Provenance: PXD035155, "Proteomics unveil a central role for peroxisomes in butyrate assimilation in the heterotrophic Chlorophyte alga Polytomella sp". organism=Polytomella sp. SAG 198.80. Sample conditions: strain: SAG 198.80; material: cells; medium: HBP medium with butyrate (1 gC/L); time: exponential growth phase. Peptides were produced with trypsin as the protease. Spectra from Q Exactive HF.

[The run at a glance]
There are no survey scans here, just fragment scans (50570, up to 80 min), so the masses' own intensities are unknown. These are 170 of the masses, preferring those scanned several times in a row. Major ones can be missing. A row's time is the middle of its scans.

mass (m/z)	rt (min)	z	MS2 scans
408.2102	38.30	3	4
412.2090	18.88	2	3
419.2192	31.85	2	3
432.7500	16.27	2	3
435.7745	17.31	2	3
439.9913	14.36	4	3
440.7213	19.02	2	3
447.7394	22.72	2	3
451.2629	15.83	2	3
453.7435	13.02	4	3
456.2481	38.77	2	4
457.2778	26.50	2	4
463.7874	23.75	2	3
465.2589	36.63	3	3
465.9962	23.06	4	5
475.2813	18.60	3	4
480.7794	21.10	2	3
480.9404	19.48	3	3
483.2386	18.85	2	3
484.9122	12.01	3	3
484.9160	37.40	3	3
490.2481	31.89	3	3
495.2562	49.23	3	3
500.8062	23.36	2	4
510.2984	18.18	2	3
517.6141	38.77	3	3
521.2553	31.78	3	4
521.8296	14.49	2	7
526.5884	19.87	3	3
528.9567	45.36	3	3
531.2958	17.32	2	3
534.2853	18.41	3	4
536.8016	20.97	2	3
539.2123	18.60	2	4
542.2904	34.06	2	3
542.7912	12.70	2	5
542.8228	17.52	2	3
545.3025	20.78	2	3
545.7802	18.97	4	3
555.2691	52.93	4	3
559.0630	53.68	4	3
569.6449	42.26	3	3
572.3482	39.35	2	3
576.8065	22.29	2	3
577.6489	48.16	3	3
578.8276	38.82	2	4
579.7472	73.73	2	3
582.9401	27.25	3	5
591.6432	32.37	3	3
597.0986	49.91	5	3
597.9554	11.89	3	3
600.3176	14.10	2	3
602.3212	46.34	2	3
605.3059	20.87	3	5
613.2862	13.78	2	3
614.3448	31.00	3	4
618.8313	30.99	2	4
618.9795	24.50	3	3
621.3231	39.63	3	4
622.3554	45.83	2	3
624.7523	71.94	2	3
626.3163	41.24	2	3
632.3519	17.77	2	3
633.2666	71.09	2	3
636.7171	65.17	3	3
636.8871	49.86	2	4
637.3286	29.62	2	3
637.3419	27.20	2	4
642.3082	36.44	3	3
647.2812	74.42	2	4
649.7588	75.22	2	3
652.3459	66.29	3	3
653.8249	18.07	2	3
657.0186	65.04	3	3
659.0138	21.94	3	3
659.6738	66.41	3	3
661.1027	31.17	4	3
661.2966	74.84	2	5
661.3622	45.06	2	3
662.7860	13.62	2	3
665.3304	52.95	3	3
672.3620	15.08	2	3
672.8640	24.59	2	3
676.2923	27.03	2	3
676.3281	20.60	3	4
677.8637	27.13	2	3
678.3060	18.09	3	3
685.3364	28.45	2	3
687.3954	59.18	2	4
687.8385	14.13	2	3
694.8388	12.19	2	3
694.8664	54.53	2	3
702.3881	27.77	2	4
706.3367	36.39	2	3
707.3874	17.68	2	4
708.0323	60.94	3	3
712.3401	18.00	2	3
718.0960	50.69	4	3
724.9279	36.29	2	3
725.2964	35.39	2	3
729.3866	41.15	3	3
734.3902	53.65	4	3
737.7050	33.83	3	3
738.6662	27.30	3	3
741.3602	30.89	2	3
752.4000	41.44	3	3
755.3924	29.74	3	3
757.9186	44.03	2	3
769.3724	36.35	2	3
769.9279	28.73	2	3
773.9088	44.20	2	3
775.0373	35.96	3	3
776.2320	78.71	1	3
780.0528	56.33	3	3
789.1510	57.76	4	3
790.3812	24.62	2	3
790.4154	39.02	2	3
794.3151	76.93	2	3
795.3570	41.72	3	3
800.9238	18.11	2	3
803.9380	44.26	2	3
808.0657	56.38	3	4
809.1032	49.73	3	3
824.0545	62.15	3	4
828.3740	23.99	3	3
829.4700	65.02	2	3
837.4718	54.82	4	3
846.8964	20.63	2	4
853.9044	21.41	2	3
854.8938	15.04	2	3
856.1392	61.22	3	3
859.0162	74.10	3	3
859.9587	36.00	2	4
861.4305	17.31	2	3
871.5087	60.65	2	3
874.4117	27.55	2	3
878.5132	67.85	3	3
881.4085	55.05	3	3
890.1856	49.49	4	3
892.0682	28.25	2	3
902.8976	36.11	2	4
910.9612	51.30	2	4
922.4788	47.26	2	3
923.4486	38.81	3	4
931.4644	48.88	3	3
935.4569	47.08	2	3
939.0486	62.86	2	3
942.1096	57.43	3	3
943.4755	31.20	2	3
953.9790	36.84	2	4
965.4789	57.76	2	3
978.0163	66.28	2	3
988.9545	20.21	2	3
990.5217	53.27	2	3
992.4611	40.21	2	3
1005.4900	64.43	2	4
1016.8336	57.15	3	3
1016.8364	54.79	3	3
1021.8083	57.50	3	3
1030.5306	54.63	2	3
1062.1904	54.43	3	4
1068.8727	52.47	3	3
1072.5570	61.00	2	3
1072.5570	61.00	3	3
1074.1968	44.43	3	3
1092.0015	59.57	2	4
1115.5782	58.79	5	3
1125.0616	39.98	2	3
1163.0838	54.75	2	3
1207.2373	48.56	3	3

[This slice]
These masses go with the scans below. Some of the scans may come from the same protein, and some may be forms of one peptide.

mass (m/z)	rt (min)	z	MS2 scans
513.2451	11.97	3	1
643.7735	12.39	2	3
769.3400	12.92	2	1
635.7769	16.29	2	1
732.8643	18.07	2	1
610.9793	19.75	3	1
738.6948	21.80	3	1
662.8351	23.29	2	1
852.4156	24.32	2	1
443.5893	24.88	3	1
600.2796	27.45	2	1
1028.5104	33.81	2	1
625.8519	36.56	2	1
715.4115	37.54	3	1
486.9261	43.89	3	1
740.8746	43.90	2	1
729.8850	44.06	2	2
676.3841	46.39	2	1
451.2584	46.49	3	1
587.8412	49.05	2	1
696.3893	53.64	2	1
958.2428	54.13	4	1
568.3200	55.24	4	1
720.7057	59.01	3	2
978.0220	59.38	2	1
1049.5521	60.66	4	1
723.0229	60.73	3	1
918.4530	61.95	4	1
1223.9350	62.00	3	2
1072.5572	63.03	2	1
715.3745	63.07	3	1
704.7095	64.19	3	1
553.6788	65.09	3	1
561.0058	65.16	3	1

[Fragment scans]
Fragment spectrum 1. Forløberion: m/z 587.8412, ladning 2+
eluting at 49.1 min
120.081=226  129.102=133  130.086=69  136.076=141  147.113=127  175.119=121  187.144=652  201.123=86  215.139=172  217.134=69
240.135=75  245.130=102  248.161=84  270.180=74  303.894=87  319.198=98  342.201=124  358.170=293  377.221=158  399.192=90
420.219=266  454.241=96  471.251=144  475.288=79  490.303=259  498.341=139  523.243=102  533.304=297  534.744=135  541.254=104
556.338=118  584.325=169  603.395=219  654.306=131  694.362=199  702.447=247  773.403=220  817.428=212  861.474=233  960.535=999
Ions assigned:
147.11  y1 +K
377.22  y3 +MV
490.30  y4 +L
603.40  y5 +L
702.45  y6 +V
960.54  y8 +EE
215.14  b2 +TL
129.10  y1-H2O
130.09  y1-NH3
187.14  a2
342.20  internal EVL
Ranking:
- TLEEVLLMVK, 0.99
Source protein: DnaJ homolog subfamily C member 2 (PPAR00522_LOCUS4686, A0A7S0USX6, Polytomella parva)

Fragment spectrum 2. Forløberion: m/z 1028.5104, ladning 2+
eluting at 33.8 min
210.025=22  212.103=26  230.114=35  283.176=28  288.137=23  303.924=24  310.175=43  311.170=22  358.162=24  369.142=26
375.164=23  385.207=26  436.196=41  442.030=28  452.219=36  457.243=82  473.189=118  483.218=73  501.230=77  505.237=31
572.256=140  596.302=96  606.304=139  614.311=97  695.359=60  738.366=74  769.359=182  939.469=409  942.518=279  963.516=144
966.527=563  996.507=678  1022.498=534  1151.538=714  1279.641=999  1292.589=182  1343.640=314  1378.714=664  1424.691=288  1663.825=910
Ions assigned:
436.20  y3 +C(+57.02)TR
606.30  y5 +GL
769.36  y6 +Y
939.47  y8 +GI
1343.64  y11 +KEM(+15.99)
230.11  b3 +GAT
501.23  b6 +VGD
614.31  b7 +I
1279.64  y11-CH4SO
1378.71  y12-CH4SO
1424.69  y12-H2O
212.10  b3-H2O
311.17  b4-H2O
483.22  b6-H2O
596.30  b7-H2O
996.51  precursor-CH4SO++
385.21  internal VGDI
Ranking:
- GATVGDIVKEM(+15.99)GIYGLC(+57.02)TR, 0.90
Source protein: Mitochondrial phosphate carrier protein (PPAR00522_LOCUS16904, A0A7S0V9K2, Polytomella parva)

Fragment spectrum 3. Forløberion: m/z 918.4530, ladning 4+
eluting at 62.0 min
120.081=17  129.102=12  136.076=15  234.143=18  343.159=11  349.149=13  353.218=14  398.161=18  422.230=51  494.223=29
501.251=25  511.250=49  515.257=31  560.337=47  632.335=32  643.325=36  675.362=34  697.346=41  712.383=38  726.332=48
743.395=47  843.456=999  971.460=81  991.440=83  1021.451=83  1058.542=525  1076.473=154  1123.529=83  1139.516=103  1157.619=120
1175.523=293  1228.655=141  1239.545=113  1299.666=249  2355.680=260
Ions assigned:
234.14  y2 +SK
560.34  y5 +NLV
675.36  y6 +D
843.46  y8 +PA
422.23  y8++
1058.54  y10 +SQ
1157.62  y11 +V
1228.66  y12 +A
1299.67  y13 +A
1076.47  b10
1175.52  b11 +V
971.46  b19++
129.10  y1-H2O
991.44  b20-NH3++
343.16  internal DNL
349.15  internal GAGY
398.16  internal PADN
511.25  internal PADNL
120.08  imm(F)
136.08  imm(Y)
Ranking:
- SEC(+57.02)SKGEQLGVSFGAGYIAGVLC(+57.02)AAVSQPADNLVSK isolated at M+1, 0.90
Source protein: Mitochondrial phosphate carrier protein (PPAR00522_LOCUS16904, A0A7S0V9K2, Polytomella parva)

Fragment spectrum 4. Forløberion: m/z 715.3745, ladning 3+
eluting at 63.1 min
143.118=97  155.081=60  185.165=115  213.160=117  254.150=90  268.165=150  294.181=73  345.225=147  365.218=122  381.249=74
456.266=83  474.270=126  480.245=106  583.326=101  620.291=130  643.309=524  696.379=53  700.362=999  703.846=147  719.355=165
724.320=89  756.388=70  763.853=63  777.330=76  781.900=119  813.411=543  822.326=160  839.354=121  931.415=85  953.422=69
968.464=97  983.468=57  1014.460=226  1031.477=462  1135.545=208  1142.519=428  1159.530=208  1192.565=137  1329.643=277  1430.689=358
Ions assigned:
294.18  y2 +FK
365.22  y3 +A
480.25  y4 +D
643.31  y5 +Y
756.39  y6 +I
813.41  y7 +G
1031.48  y8 +W(+31.99)
1159.53  y9 +Q
1329.64  y11 +GL
1430.69  y12 +T
213.16  b2 +IV
1014.46  y8-NH3
1142.52  y9-NH3
583.33  b6-H2O
185.17  a2
Ranking:
- IVMVGTLTGLQW(+31.99)GIYDAFK, 0.90
Source protein: Mitochondrial phosphate carrier protein (PPAR00522_LOCUS16904, A0A7S0V9K2, Polytomella parva)

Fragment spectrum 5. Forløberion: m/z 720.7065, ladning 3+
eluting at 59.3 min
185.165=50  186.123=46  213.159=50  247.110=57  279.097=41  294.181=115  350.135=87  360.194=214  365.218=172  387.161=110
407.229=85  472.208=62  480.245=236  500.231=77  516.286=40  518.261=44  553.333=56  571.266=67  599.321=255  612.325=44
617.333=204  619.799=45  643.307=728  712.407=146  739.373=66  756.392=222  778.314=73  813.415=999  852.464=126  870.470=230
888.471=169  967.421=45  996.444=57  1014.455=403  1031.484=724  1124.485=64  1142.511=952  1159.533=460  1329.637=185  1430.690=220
Against scan 4, the neutral mass is about 16.00 Da heavier. Shared peaks include scan 4's y4, y5, y6, y7, y8, y9, y11 and y12.
Ions assigned:
294.18  y2 +FK
365.22  y3 +A
480.25  y4 +D
643.31  y5 +Y
756.39  y6 +I
813.42  y7 +G
1031.48  y8 +W(+31.99)
1159.53  y9 +Q
1329.64  y11 +GL
1430.69  y12 +T
213.16  b2 +IV
360.19  b3 +M(+15.99)
516.29  b5 +VG
617.33  b6 +T
1014.46  y8-NH3
1142.51  y9-NH3
571.27  y9-H2O++
553.33  b6-CH4SO
599.32  b6-H2O
712.41  b7-H2O
870.47  b9-H2O
185.17  a2
247.11  internal VM(+15.99)
279.10  internal YD
350.14  internal YDA
Ranking:
- IVM(+15.99)VGTLTGLQW(+31.99)GIYDAFK, 0.90
Source protein: Mitochondrial phosphate carrier protein (PPAR00522_LOCUS16904, A0A7S0V9K2, Polytomella parva)

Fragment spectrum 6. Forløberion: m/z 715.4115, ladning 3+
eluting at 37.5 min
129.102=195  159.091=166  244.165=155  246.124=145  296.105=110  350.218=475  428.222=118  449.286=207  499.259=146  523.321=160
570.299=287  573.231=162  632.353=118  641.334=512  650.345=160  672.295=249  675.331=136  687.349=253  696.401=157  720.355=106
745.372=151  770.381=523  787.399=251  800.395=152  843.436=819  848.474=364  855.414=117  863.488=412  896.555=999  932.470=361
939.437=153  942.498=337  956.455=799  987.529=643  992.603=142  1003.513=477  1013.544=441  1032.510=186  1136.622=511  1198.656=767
Ions assigned:
244.17  y4++
896.56  y8
848.47  y15++
350.22  b3 +LVH
449.29  b4 +V
129.10  y1-H2O
523.32  internal PALQL
573.23  internal PLC(+57.02)SD
Ranking:
- LVHVPLC(+57.02)SDVKPALQLLNK, 0.60
- anything else, 0.40
Source protein: Acetolactate synthase (PPAR00522_LOCUS22260, A0A7S0YXN6, Polytomella parva), if the peptide is right
Likely interfering peptide: SWEDDKQWLWEAAAGSHK [z=3] - y4 428.22, y5 499.26, y6 570.30, y7 641.33, y8 770.38, y9 956.46

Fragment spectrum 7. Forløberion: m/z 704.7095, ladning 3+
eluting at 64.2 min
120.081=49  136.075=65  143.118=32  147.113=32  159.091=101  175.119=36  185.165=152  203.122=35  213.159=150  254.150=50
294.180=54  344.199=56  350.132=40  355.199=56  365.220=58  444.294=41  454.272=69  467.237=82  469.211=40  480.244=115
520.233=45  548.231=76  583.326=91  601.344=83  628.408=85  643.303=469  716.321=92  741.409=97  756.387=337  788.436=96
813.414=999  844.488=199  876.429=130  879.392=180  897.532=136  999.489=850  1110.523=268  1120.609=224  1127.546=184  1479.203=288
Compared with scan 4, the neutral mass is about 31.99 Da lighter. Recurring here: scan 4's b2, y2, y3, y4, y5, y6 and y7. Shifted by that mass: that scan's y8 to 999.49, y9 to 1127.55.
Ions assigned:
147.11  y1 +K
294.18  y2 +F
365.22  y3 +A
480.24  y4 +D
643.30  y5 +Y
756.39  y6 +I
813.41  y7 +G
999.49  y8 +W
1127.55  y9 +Q
213.16  b2 +IV
344.20  b3 +M
601.34  b6 +VGT
1110.52  y9-NH3
583.33  b6-H2O
185.17  a2
350.13  internal YDA
120.08  imm(F)
136.08  imm(Y)
159.09  imm(W)
Ranking:
- IVMVGTLTGLQWGIYDAFK, 0.99
Source protein: Mitochondrial phosphate carrier protein (PPAR00522_LOCUS16904, A0A7S0V9K2, Polytomella parva)

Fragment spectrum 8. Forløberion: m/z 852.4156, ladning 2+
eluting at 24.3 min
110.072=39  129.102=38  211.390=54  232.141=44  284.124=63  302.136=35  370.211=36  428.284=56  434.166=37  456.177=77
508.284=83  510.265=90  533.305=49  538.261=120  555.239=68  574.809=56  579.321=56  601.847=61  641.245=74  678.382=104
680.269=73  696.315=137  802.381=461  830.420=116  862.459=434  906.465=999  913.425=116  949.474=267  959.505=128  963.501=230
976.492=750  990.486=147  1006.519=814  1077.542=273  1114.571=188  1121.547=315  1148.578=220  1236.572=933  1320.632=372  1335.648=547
Ions assigned:
862.46  y7
963.50  y8 +T
1077.54  y9 +N
1148.58  y10 +A
574.81  y10++
1320.63  y12 +GD
802.38  y15++ +PDA
555.24  b6
129.10  y1-H2O
284.12  internal PDA
Ranking:
- VPDAGDANTPYDQVLK isolated at M+1, 0.90
Source protein: DnaJ homolog subfamily C member 2 (PPAR00522_LOCUS4686, A0A7S0USX6, Polytomella parva)

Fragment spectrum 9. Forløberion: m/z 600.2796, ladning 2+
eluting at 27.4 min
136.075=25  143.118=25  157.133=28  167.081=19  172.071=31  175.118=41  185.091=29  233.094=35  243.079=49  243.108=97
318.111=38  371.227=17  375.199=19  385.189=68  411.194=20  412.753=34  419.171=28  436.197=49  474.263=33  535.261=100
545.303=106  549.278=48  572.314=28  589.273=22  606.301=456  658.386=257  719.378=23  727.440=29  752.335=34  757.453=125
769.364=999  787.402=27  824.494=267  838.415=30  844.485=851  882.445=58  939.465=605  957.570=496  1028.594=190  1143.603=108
Against scan 2, this peptide measures about 856.46 Da lighter. Recurring here: that scan's y3, y5, y6 and y8.
Ions assigned:
175.12  y1 +R
436.20  y3 +C(+57.02)T
549.28  y4 +L
606.30  y5 +G
769.36  y6 +Y
385.19  y6++
882.45  y7 +I
939.47  y8 +G
318.11  b3 +EMG
419.17  y3-NH3
589.27  y5-NH3
752.34  y6-NH3
243.08  b2-H2O
233.09  a2
136.08  imm(Y)
Ranking:
- EMGIYGLC(+57.02)TR, 0.99
Source protein: Mitochondrial phosphate carrier protein (PPAR00522_LOCUS16904, A0A7S0V9K2, Polytomella parva)
Likely interfering peptide: NGAISVIAVAER [z=2] - b2 172.07, b3 243.11, y3 375.20, y4 474.26, y5 545.30, y6 658.39, y7 757.45, y8 844.49, y9 957.57

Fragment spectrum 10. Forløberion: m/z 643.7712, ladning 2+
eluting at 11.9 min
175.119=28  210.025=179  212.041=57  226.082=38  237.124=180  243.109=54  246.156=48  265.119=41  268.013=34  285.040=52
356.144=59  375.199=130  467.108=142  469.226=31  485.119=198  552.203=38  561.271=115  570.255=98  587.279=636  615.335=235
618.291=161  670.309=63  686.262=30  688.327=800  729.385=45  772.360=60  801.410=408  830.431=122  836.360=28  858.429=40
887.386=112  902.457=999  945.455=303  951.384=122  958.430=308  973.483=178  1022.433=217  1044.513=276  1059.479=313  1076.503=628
Ions assigned:
561.27  y5
618.29  y6 +G
836.36  y8 +M(+15.99)A
951.38  y9 +D
1022.43  y10 +A
265.12  b2 +TY
958.43  y10-CH4SO
237.12  a2
Ranking:
- TYADM(+15.99)AGPEMGK, 0.90
Source protein: Mitochondrial phosphate carrier protein (PPAR00522_LOCUS16904, A0A7S0V9K2, Polytomella parva)

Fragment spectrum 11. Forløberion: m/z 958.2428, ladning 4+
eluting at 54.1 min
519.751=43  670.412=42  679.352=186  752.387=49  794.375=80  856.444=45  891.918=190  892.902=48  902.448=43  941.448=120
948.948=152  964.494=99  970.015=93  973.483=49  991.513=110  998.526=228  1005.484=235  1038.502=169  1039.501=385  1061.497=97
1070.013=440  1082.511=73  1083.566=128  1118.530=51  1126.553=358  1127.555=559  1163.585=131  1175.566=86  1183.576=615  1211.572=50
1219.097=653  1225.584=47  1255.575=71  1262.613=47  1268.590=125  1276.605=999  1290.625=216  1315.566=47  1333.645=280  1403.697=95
Ions assigned:
670.41  y6
856.44  y16++
970.02  y19++ +GVA
998.53  y20++ +G
1083.57  y22++ +GL
1163.59  y23++ +C(+57.02)
964.49  b8
1127.56  b9 +Y
1290.63  b10 +Y
1403.70  b11 +I
Ranking:
- KIELYSTEYYITC(+57.02)GLGGVASC(+71.04)GLTHTAVTPLDVVK, 0.30
- anything else, 0.70
Source protein: Mitochondrial phosphate carrier protein (PPAR00522_LOCUS16904, A0A7S0V9K2, Polytomella parva), if the peptide is right

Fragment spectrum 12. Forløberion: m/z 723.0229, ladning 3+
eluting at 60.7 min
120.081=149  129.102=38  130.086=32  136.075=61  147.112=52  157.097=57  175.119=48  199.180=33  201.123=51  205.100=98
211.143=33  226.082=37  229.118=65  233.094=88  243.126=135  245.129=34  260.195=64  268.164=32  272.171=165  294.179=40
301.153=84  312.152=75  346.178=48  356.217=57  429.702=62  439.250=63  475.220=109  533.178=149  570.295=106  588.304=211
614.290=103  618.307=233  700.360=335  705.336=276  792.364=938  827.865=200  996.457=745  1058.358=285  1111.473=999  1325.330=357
Ions assigned:
147.11  y1 +K
260.20  y2 +I
618.31  y5 +NED
705.34  y6 +S
792.36  y7 +S
996.46  y9 +GF
233.09  b2 +TM
346.18  b3 +L
475.22  b4 +E
588.30  b5 +L
129.10  y1-H2O
130.09  y1-NH3
570.30  b5-H2O
205.10  a2
201.12  internal LD-CO
229.12  internal LD
245.13  internal ML
356.22  internal LEL
120.08  imm(F)
Ranking:
- TMLELLNQLDGFSSNEDIK, 0.99
Source protein: AAA+ ATPase domain-containing protein (PPAR00522_LOCUS22098, A0A7S0VM72, Polytomella parva)

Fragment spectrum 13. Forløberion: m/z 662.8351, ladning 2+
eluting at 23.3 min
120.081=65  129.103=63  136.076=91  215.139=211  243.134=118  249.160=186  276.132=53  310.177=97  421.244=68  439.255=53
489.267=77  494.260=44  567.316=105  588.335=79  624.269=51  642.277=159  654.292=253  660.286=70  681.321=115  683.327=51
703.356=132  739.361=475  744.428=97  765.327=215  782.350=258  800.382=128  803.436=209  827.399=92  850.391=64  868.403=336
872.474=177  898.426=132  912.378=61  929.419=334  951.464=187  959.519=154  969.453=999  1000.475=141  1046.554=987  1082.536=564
Ions assigned:
310.18  y2 +KY
567.32  y5 +GSI
739.36  y7 +GD
868.40  y8 +E
969.45  y9 +T
1082.54  y10 +I
243.13  b2 +EI
850.39  y8-H2O
439.26  b4-H2O
215.14  a2
136.08  imm(Y)
Ranking:
- EIITEGDGSIKY, 0.99
Source protein: Acetolactate synthase (PPAR00522_LOCUS22260, A0A7S0YXN6, Polytomella parva)

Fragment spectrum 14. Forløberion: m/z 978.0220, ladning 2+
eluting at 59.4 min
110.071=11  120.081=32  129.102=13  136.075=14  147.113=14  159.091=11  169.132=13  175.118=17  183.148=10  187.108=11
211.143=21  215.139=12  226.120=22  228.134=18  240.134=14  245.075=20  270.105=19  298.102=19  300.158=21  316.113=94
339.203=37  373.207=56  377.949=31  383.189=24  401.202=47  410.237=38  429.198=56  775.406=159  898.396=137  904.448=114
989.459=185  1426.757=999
Ions assigned:
147.11  y1 +K
775.41  y7
904.45  y8 +E
1426.76  y13
245.08  b2 +ED
316.11  b3 +A
429.20  b4 +I
129.10  y1-H2O
298.10  b3-H2O
401.20  a4
339.20  internal PQL
410.24  internal PQLA
Ranking:
- EDAIVPQLAIEVLGEETK isolated at M+1, 0.90
Source protein: Acetolactate synthase (PPAR00522_LOCUS22260, A0A7S0YXN6, Polytomella parva)

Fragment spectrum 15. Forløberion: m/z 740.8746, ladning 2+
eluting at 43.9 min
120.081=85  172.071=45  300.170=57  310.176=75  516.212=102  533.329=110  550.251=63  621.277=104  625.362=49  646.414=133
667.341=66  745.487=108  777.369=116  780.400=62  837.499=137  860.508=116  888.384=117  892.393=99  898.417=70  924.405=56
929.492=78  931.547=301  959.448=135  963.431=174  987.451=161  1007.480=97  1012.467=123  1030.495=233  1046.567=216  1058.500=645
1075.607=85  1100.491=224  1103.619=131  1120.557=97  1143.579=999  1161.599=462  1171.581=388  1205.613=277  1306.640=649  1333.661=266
Ions assigned:
310.18  y2 +YK
1205.61  y10
1333.66  y12 +GA
667.34  y12++
888.38  b8
987.45  b9 +V
1058.50  b10 +A
1171.58  b11 +L
1030.50  a10
1143.58  a11
120.08  imm(F)
Ranking:
- FGAFENTVVALYK plus a sodium ion in place of a proton (+21.982 Da), site not determined, 0.90
Source protein: Mitochondrial phosphate carrier protein (PPAR00522_LOCUS16904, A0A7S0V9K2, Polytomella parva)

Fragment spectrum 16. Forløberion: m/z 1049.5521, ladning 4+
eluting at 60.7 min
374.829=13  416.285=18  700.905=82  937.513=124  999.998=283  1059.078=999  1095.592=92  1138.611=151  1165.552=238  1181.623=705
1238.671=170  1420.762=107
Ions assigned: no assignments
Ranking: none found

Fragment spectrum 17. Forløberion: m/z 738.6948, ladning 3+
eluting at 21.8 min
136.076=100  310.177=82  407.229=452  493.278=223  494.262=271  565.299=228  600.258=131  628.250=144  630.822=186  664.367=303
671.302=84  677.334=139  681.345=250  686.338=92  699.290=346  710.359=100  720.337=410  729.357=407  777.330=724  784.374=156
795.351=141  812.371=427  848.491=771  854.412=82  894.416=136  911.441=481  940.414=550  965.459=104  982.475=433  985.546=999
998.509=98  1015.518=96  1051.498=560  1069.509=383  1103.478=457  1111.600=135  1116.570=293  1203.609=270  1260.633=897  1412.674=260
Ions assigned:
720.34  y7
940.41  y9 +YG
1103.48  y10 +Y
1412.67  y13 +PVI
894.42  y16++ +SC(+57.02)K
998.51  b9
1111.60  b10 +I
784.37  b7-H2O
710.36  b12-H2O++
136.08  imm(Y)
Ranking:
- AIQNSC(+57.02)KPVIYYGGGC(+57.02)LDAK, 0.90
Source protein: Acetolactate synthase (PPAR00522_LOCUS22260, A0A7S0YXN6, Polytomella parva)

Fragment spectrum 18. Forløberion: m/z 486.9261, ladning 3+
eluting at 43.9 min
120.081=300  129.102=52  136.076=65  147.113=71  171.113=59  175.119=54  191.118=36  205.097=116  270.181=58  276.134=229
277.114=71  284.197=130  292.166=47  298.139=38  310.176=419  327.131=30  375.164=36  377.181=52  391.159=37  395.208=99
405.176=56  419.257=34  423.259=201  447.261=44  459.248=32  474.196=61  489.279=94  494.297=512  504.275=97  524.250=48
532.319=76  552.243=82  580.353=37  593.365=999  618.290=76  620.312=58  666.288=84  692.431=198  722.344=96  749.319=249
Ions assigned:
147.11  y1 +K
310.18  y2 +Y
423.26  y3 +L
494.30  y4 +A
593.37  y5 +V
692.43  y6 +V
205.10  b2 +FG
276.13  b3 +A
552.24  b5 +FE
666.29  b6 +N
129.10  y1-H2O
292.17  y2-H2O
749.32  b7-H2O
524.25  a5
171.11  internal VA
270.18  internal VVA
284.20  internal VAL
391.16  internal FEN
405.18  internal GAFE
447.26  internal VALY
120.08  imm(F)
136.08  imm(Y)
Ranking:
- FGAFENTVVALYK, 0.99
Source protein: Mitochondrial phosphate carrier protein (PPAR00522_LOCUS16904, A0A7S0V9K2, Polytomella parva)

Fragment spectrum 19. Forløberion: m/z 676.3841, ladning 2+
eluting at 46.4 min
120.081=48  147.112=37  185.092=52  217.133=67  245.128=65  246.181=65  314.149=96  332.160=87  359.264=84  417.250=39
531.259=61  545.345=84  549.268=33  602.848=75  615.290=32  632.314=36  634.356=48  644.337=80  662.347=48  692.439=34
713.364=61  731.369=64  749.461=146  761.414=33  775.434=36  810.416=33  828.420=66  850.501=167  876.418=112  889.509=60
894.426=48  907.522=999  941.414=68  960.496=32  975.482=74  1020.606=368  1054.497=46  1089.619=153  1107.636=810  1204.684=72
Ions assigned:
147.11  y1 +K
246.18  y2 +V
359.26  y3 +I
692.44  y6 +FSV
749.46  y7 +G
850.50  y8 +T
907.52  y9 +G
1020.61  y10 +I
1107.64  y11 +S
1204.68  y12 +P
602.85  y12++
245.13  b2 +FP
332.16  b3 +S
894.43  b9
889.51  y9-H2O
1089.62  y11-H2O
314.15  b3-H2O
876.42  b9-H2O
975.48  b10-H2O
217.13  a2
185.09  internal PS
120.08  imm(F)
Ranking:
- FPSIGTGFSVIVK, 0.99
Source protein: Mitochondrial phosphate carrier protein (PPAR00522_LOCUS16904, A0A7S0V9K2, Polytomella parva)

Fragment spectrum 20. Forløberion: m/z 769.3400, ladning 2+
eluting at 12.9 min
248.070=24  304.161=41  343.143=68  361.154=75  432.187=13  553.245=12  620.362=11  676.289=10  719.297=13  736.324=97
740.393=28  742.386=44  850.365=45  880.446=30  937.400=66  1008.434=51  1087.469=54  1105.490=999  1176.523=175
Ions assigned:
304.16  y2 +ER
736.32  y6
850.37  y7 +N
937.40  y8 +S
1008.43  y9 +A
1105.49  y10 +P
553.25  y10++
1176.52  y11 +A
248.07  b2 +C(+57.02)S
361.15  b3 +L
432.19  b4 +A
719.30  y6-NH3
1087.47  y10-H2O
343.14  b3-H2O
Ranking:
- C(+57.02)SLAPASNPGYDER isolated at M+1, 0.99
Source protein: Acetolactate synthase (PPAR00522_LOCUS22260, A0A7S0YXN6, Polytomella parva)

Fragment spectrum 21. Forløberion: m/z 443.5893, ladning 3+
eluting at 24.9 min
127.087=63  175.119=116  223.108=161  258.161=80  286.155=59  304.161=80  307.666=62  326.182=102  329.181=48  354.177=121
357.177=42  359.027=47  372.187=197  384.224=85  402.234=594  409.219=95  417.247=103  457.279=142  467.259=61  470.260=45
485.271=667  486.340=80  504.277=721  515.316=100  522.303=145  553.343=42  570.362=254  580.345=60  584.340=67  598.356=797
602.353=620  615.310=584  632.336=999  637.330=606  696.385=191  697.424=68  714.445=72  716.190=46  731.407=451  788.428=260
Ions assigned:
175.12  y1 +R
304.16  y2 +E
417.25  y3 +L
504.28  y4 +S
632.34  y5 +Q
731.41  y6 +V
372.19  b4
485.27  b5 +I
598.36  b6 +L
697.42  b7 +V
615.31  y5-NH3
307.67  y5-H2O++
354.18  b4-H2O
467.26  b5-H2O
580.35  b6-H2O
457.28  a5
570.36  a6
329.18  internal QSL
357.18  internal GADI
Ranking:
- KGADILVQSLER, 0.99
Source protein: Acetolactate synthase (PPAR00522_LOCUS22260, A0A7S0YXN6, Polytomella parva)
Likely interfering peptide: VWSLPTGK [z=2] - b2 286.16, y4 402.23, y5 515.32, y6 602.35, y7 788.43

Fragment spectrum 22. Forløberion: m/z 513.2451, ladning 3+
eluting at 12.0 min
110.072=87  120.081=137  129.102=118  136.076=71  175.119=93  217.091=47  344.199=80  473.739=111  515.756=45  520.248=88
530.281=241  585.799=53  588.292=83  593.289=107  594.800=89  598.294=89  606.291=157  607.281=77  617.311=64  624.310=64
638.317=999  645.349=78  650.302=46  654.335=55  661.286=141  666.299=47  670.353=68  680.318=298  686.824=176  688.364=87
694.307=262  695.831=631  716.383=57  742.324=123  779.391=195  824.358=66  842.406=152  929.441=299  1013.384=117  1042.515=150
Ions assigned:
175.12  y1 +R
344.20  y5++
473.74  y8++ +SGD
530.28  y9++ +L
594.80  y10++ +E
638.32  y11++ +S
695.83  y12++ +D
842.41  y7-NH3
929.44  y8-NH3
585.80  y10-H2O++
686.82  y12-H2O++
661.29  b6-H2O
120.08  imm(F)
Ranking:
- FDSELSGDREVQR, 0.99
Source protein: AAA+ ATPase domain-containing protein (PPAR00522_LOCUS22098, A0A7S0VM72, Polytomella parva)

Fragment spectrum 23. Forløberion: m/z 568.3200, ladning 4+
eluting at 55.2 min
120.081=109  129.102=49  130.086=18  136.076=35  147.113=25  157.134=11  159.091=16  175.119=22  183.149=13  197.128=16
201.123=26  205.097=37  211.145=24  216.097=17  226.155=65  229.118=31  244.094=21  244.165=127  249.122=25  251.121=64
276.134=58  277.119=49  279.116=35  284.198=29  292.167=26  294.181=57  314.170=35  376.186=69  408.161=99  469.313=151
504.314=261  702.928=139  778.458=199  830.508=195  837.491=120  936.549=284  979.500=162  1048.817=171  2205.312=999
Against scan 18, this peptide measures about 811.49 Da heavier. The peaks in common include scan 18's b2, b3 and y1.
Ions assigned:
147.11  y1 +K
244.17  y2 +P
469.31  y4 +PK
830.51  y7 +YVV
702.93  y12++
205.10  b2 +FG
276.13  b3 +A
129.10  y1-H2O
130.09  y1-NH3
226.16  y2-H2O
284.20  internal VAL
120.08  imm(F)
136.08  imm(Y)
Ranking:
- FGAFENTVVALYKYVVPKPK, 0.90
Source protein: Mitochondrial phosphate carrier protein (PPAR00522_LOCUS16904, A0A7S0V9K2, Polytomella parva)

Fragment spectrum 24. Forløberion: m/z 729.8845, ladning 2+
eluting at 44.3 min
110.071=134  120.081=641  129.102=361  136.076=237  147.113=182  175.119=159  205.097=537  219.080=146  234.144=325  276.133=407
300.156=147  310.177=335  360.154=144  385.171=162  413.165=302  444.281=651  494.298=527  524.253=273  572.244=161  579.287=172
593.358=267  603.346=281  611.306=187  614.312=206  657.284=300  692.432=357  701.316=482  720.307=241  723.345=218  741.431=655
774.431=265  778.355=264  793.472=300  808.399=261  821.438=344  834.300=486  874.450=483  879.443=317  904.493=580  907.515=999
Same neutral mass as scan 18, at another charge and at about the same time. The peaks in common include scan 18's b2, b3, y1, y2, y4, y5 and y6.
Ions assigned:
147.11  y1 +K
310.18  y2 +Y
494.30  y4 +AL
593.36  y5 +V
692.43  y6 +V
793.47  y7 +T
907.52  y8 +N
205.10  b2 +FG
276.13  b3 +A
129.10  y1-H2O
120.08  imm(F)
136.08  imm(Y)
Ranking:
- FGAFENTVVALYK, 0.99
Source protein: Mitochondrial phosphate carrier protein (PPAR00522_LOCUS16904, A0A7S0V9K2, Polytomella parva)

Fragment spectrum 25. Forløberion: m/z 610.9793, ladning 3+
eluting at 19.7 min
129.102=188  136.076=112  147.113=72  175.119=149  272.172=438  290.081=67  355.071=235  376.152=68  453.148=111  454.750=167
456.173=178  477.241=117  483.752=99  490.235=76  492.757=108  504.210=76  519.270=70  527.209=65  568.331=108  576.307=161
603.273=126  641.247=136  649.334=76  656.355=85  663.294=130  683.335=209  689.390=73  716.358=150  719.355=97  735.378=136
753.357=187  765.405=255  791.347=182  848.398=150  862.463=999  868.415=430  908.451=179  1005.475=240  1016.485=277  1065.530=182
Ions assigned:
147.11  y1 +K
765.41  y6
862.46  y7 +P
683.34  b7
868.42  b9 +AN
129.10  y1-H2O
376.15  internal PYD
456.17  internal PDAGD
504.21  internal PYDQ
527.21  internal PDAGDA
603.27  internal PYDQV
716.36  internal PYDQVL
136.08  imm(Y)
Ranking:
- KVPDAGDANTPYDQVLK, 0.90
Source protein: DnaJ homolog subfamily C member 2 (PPAR00522_LOCUS4686, A0A7S0USX6, Polytomella parva)

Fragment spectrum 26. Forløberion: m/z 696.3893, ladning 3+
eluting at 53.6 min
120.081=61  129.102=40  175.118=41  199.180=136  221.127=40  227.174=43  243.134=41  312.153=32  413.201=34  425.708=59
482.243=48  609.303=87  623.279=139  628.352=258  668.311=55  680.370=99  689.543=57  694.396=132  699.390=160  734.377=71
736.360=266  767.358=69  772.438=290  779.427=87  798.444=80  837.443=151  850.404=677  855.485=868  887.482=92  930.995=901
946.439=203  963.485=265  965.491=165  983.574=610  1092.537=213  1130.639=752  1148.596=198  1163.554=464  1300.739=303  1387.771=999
Ions assigned:
175.12  y1 +R
628.35  y5
699.39  y6 +A
855.49  y8 +GV
983.57  y9 +K
1130.64  y10 +F
1300.74  y12 +GL
1387.77  y13 +S
694.40  y13++
772.44  y15++ +GV
887.48  y17++ +TE
931.00  y18++ +S
227.17  b2 +II
199.18  a2
120.08  imm(F)
Ranking:
- IISTEGVSGLFKGVAPLWGR, 0.99
Source protein: Mitochondrial phosphate carrier protein (PPAR00522_LOCUS16904, A0A7S0V9K2, Polytomella parva)

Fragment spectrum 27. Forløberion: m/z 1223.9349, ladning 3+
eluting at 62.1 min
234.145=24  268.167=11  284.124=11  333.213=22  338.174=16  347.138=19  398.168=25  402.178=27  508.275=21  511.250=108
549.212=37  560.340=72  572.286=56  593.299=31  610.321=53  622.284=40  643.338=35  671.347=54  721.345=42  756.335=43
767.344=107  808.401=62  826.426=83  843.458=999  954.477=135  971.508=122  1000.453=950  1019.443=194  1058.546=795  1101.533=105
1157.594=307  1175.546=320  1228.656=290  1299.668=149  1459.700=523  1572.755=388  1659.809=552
Ions assigned:
234.15  y2 +SK
333.21  y3 +V
560.34  y5 +NL
843.46  y8 +PAD
971.51  y9 +Q
1058.55  y10 +S
1157.59  y11 +V
1228.66  y12 +A
1299.67  y13 +A
1459.70  y14 +C(+57.02)
1019.44  b9
1175.55  b11 +GV
826.43  y8-NH3
954.48  y9-NH3
721.35  y14-H2O++
284.12  internal PAD
398.17  internal PADN
402.18  internal C(+57.02)AAV
511.25  internal PADNL
610.32  internal PADNLV
Ranking:
- SEC(+57.02)SKGEQLGVSFGAGYIAGVLC(+57.02)AAVSQPADNLVSK, 0.90
Source protein: Mitochondrial phosphate carrier protein (PPAR00522_LOCUS16904, A0A7S0V9K2, Polytomella parva)

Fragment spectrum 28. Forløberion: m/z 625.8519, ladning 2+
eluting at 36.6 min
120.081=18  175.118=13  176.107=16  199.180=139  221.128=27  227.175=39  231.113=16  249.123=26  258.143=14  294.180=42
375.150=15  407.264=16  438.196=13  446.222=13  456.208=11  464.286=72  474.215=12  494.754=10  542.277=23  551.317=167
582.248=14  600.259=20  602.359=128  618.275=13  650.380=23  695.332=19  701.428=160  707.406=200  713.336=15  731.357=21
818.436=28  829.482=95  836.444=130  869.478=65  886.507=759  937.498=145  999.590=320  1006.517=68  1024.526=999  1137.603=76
Compared with scan 26, this peptide measures about 836.46 Da lighter. Recurring here: scan 26's b2. Shifted by that mass: that scan's y10 to 294.18 (y2 here), y12 to 464.29 (y4 here), y13 to 551.32 (y5 here).
Ions assigned:
294.18  y2 +FK
407.26  y3 +L
464.29  y4 +G
551.32  y5 +S
650.38  y6 +V
707.41  y7 +G
836.44  y8 +E
937.50  y9 +T
1024.53  y10 +S
1137.60  y11 +I
227.18  b2 +II
818.44  y8-H2O
1006.52  y10-H2O
199.18  a2
258.14  internal SGL
375.15  internal STEG
120.08  imm(F)
Ranking:
- IISTEGVSGLFK, 0.99
Source protein: Mitochondrial phosphate carrier protein (PPAR00522_LOCUS16904, A0A7S0V9K2, Polytomella parva)
Likely interfering peptide: FTIGQVSQIVR [z=2] - y1 175.12, b2 249.12, y5 602.36, y6 701.43, y7 829.48, y8 886.51, y9 999.59

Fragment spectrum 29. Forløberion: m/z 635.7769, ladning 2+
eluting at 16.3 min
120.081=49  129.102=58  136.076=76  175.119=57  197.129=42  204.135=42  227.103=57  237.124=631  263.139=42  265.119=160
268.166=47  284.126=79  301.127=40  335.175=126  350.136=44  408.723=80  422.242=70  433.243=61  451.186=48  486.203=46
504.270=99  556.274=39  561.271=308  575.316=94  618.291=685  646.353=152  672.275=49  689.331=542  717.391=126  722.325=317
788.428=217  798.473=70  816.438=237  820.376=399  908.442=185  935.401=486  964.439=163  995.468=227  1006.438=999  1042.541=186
Compared with scan 10, this peptide measures about 15.99 Da lighter. Shared peaks include that scan's b2, y5 and y6. Shifted by that mass: scan 10's y8 to 820.38, y9 to 935.40, y10 to 1006.44.
Ions assigned:
204.14  y2 +GK
335.18  y3 +M
561.27  y5 +PE
618.29  y6 +G
689.33  y7 +A
820.38  y8 +M
935.40  y9 +D
1006.44  y10 +A
265.12  b2 +TY
451.19  b4 +AD
129.10  y1-H2O
237.12  a2
227.10  internal PE
284.13  internal GPE
350.14  internal YAD
136.08  imm(Y)
Ranking:
- TYADMAGPEMGK, 0.99
Source protein: Mitochondrial phosphate carrier protein (PPAR00522_LOCUS16904, A0A7S0V9K2, Polytomella parva)

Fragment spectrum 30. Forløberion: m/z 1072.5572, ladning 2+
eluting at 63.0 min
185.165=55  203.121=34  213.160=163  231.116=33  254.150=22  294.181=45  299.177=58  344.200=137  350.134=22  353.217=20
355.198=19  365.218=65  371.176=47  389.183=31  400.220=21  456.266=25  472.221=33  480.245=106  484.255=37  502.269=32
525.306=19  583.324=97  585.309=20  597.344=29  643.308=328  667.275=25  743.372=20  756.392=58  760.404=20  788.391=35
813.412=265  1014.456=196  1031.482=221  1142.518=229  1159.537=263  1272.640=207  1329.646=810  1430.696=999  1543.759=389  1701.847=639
Same neutral mass as scan 4, in a different charge state and at about the same time. Shared peaks include scan 4's y4, y5, y6, y7, y8, y9, y11 and y12.
Ions assigned:
294.18  y2 +FK
365.22  y3 +A
480.25  y4 +D
643.31  y5 +Y
756.39  y6 +I
813.41  y7 +G
1031.48  y8 +W(+31.99)
1159.54  y9 +Q
1329.65  y11 +GL
1430.70  y12 +T
1701.85  y15 +GTL
213.16  b2 +IV
344.20  b3 +M
1014.46  y8-NH3
1142.52  y9-NH3
583.32  b6-H2O
185.17  a2
203.12  internal VM-CO
231.12  internal VM
350.13  internal YDA
389.18  internal W(+31.99)GI
400.22  internal TGLQ
Ranking:
- IVMVGTLTGLQW(+31.99)GIYDAFK, 0.90
Source protein: Mitochondrial phosphate carrier protein (PPAR00522_LOCUS16904, A0A7S0V9K2, Polytomella parva)

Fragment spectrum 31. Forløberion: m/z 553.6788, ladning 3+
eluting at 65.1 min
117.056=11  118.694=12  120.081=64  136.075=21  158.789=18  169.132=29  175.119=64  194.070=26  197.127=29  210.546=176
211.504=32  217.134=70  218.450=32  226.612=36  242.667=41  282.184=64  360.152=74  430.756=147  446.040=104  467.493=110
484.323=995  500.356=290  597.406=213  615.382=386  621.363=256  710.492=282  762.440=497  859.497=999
Ions assigned:
175.12  y1 +R
484.32  y4 +PVL
242.67  y4++
597.41  y5 +I
710.49  y6 +L
282.18  b3 +LPA
621.36  b6 +LPE
Ranking:
- LPALPELSQLIPVLR, 0.90
Source protein: Acetolactate synthase (PPAR00522_LOCUS22260, A0A7S0YXN6, Polytomella parva)

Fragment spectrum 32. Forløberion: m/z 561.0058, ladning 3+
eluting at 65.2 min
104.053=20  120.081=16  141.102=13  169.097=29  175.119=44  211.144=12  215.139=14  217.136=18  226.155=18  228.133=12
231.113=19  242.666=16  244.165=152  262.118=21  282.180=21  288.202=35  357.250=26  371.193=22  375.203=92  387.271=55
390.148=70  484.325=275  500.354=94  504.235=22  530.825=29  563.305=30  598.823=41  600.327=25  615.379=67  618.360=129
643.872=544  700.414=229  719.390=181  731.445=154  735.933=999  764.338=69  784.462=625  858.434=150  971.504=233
Compared with scan 31, this peptide measures about 21.98 Da heavier. Shared peaks include that scan's b3, y1, y4 and y4++.
Ions assigned:
175.12  y1 +R
288.20  y2 +L
387.27  y3 +V
484.33  y4 +P
242.67  y4++
643.87  y11++
700.41  y12++ +L
735.93  y13++ +A
784.46  y14++ +P
211.14  b2 +LP
282.18  b3 +A
971.50  b9
141.10  internal PA-CO
169.10  internal PA
Ranking:
- LPALPELSQLIPVLR and a sodium ion in place of a proton (+21.982 Da), position not fixed by the fragments, 0.90
Source protein: Acetolactate synthase (PPAR00522_LOCUS22260, A0A7S0YXN6, Polytomella parva)

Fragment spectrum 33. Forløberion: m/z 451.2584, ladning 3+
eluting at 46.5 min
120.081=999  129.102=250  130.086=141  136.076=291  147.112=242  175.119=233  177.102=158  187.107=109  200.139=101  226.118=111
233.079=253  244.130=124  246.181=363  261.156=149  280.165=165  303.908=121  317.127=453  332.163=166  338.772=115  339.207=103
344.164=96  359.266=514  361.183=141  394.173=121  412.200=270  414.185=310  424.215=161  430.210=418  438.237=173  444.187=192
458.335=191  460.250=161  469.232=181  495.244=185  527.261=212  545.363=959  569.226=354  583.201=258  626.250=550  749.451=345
Same neutral mass as scan 19, in a different charge state and at about the same time. The peaks in common include scan 19's b3, y1, y2, y3 and y7.
Ions assigned:
147.11  y1 +K
246.18  y2 +V
359.27  y3 +I
458.34  y4 +V
545.36  y5 +S
749.45  y7 +GF
332.16  b3 +FPS
129.10  y1-H2O
130.09  y1-NH3
120.08  imm(F)
Ranking:
- FPSIGTGFSVIVK, 0.99
Source protein: Mitochondrial phosphate carrier protein (PPAR00522_LOCUS16904, A0A7S0V9K2, Polytomella parva)

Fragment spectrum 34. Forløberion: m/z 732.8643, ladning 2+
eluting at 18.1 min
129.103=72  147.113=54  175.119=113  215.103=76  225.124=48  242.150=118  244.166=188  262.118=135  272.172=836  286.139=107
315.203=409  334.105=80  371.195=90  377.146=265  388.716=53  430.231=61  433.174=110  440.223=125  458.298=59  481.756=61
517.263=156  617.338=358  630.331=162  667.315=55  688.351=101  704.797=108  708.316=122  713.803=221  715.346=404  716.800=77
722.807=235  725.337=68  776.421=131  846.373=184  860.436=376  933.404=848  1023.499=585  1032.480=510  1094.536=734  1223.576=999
Ions assigned:
147.11  y1 +K
315.20  y3 +PA
430.23  y4 +D
517.26  y5 +S
860.44  y8 +ETL
1023.50  y9 +Y
1094.54  y10 +A
1223.58  y11 +E
242.15  b2 +IQ
371.20  b3 +E
129.10  y1-H2O
667.32  y12-H2O++
225.12  b2-NH3
Ranking:
- IQEAYETLSDPAK, 0.99
Source protein: DnaJ homolog subfamily C member 2 (PPAR00522_LOCUS4686, A0A7S0USX6, Polytomella parva)

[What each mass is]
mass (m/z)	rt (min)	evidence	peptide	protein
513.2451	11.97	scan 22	FDSELSGDREVQR	AAA+ ATPase domain-containing protein (A0A7S0VM72)
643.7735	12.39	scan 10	TYADM(+15.99)AGPEMGK	Mitochondrial phosphate carrier protein (A0A7S0V9K2)
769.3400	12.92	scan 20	C(+57.02)SLAPASNPGYDER isolated at M+1	Acetolactate synthase (A0A7S0YXN6)
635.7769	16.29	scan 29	TYADMAGPEMGK	Mitochondrial phosphate carrier protein (A0A7S0V9K2)
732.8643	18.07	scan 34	IQEAYETLSDPAK	DnaJ homolog subfamily C member 2 (A0A7S0USX6)
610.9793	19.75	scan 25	KVPDAGDANTPYDQVLK	DnaJ homolog subfamily C member 2 (A0A7S0USX6)
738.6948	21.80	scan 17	AIQNSC(+57.02)KPVIYYGGGC(+57.02)LDAK	Acetolactate synthase (A0A7S0YXN6)
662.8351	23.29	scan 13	EIITEGDGSIKY	Acetolactate synthase (A0A7S0YXN6)
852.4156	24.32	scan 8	VPDAGDANTPYDQVLK isolated at M+1	DnaJ homolog subfamily C member 2 (A0A7S0USX6)
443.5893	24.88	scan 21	KGADILVQSLER	Acetolactate synthase (A0A7S0YXN6)
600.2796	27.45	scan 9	EMGIYGLC(+57.02)TR	Mitochondrial phosphate carrier protein (A0A7S0V9K2)
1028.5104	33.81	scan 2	GATVGDIVKEM(+15.99)GIYGLC(+57.02)TR	Mitochondrial phosphate carrier protein (A0A7S0V9K2)
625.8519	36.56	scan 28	IISTEGVSGLFK	Mitochondrial phosphate carrier protein (A0A7S0V9K2)
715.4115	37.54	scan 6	LVHVPLC(+57.02)SDVKPALQLLNK (uncertain)	Acetolactate synthase (A0A7S0YXN6), if the peptide is right
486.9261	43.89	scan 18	FGAFENTVVALYK	Mitochondrial phosphate carrier protein (A0A7S0V9K2)
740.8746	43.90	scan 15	FGAFENTVVALYK and a sodium ion in place of a proton (+21.982 Da), position not fixed by the fragments	Mitochondrial phosphate carrier protein (A0A7S0V9K2)
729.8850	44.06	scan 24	FGAFENTVVALYK	Mitochondrial phosphate carrier protein (A0A7S0V9K2)
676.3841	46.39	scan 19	FPSIGTGFSVIVK	Mitochondrial phosphate carrier protein (A0A7S0V9K2)
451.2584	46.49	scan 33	FPSIGTGFSVIVK	Mitochondrial phosphate carrier protein (A0A7S0V9K2)
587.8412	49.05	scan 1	TLEEVLLMVK	DnaJ homolog subfamily C member 2 (A0A7S0USX6)
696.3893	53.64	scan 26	IISTEGVSGLFKGVAPLWGR	Mitochondrial phosphate carrier protein (A0A7S0V9K2)
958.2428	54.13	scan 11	KIELYSTEYYITC(+57.02)GLGGVASC(+71.04)GLTHTAVTPLDVVK (only a guess)	Mitochondrial phosphate carrier protein (A0A7S0V9K2), if the peptide is right
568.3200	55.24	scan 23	FGAFENTVVALYKYVVPKPK	Mitochondrial phosphate carrier protein (A0A7S0V9K2)
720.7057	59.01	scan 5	IVM(+15.99)VGTLTGLQW(+31.99)GIYDAFK	Mitochondrial phosphate carrier protein (A0A7S0V9K2)
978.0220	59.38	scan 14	EDAIVPQLAIEVLGEETK isolated at M+1	Acetolactate synthase (A0A7S0YXN6)
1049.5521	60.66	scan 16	no label	-
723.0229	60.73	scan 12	TMLELLNQLDGFSSNEDIK	AAA+ ATPase domain-containing protein (A0A7S0VM72)
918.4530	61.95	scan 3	SEC(+57.02)SKGEQLGVSFGAGYIAGVLC(+57.02)AAVSQPADNLVSK isolated at M+1	Mitochondrial phosphate carrier protein (A0A7S0V9K2)
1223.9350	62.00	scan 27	SEC(+57.02)SKGEQLGVSFGAGYIAGVLC(+57.02)AAVSQPADNLVSK	Mitochondrial phosphate carrier protein (A0A7S0V9K2)
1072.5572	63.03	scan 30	IVMVGTLTGLQW(+31.99)GIYDAFK	Mitochondrial phosphate carrier protein (A0A7S0V9K2)
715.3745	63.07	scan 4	IVMVGTLTGLQW(+31.99)GIYDAFK	Mitochondrial phosphate carrier protein (A0A7S0V9K2)
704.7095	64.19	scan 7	IVMVGTLTGLQWGIYDAFK	Mitochondrial phosphate carrier protein (A0A7S0V9K2)
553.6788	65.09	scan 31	LPALPELSQLIPVLR	Acetolactate synthase (A0A7S0YXN6)
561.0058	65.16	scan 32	LPALPELSQLIPVLR with a sodium ion in place of a proton (+21.982 Da) (unlocalised)	Acetolactate synthase (A0A7S0YXN6)

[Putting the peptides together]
- Scans 1, 8, 25 and 34: 4 peptides of DnaJ homolog subfamily C member 2 (PPAR00522_LOCUS4686, A0A7S0USX6, Polytomella parva). These scans cover residues 173-185, 227-243 and 514-523 of its 717 residues.
- Scans 2, 3, 4, 5, 7, 9, 10, 15, 18, 19, 23, 24, 26, 27, 28, 29, 30 and 33: 10 peptides of Mitochondrial phosphate carrier protein (PPAR00522_LOCUS16904, A0A7S0V9K2, Polytomella parva). These scans cover residues 86-98, 133-144, 193-212, 221-276, 282-300 and 306-324 of its 340 residues. Scan 11 may belong here too.
- Scans 12 and 22: 2 peptides of AAA+ ATPase domain-containing protein (PPAR00522_LOCUS22098, A0A7S0VM72, Polytomella parva). These scans cover residues 283-314 of its 395 residues.
- Scans 13, 14, 17, 20, 21, 31 and 32: 6 peptides of Acetolactate synthase (PPAR00522_LOCUS22260, A0A7S0YXN6, Polytomella parva). These scans cover residues 63-76, 88-99, 270-304, 448-465 and 661-672 of its 672 residues. Scan 6 may belong here too.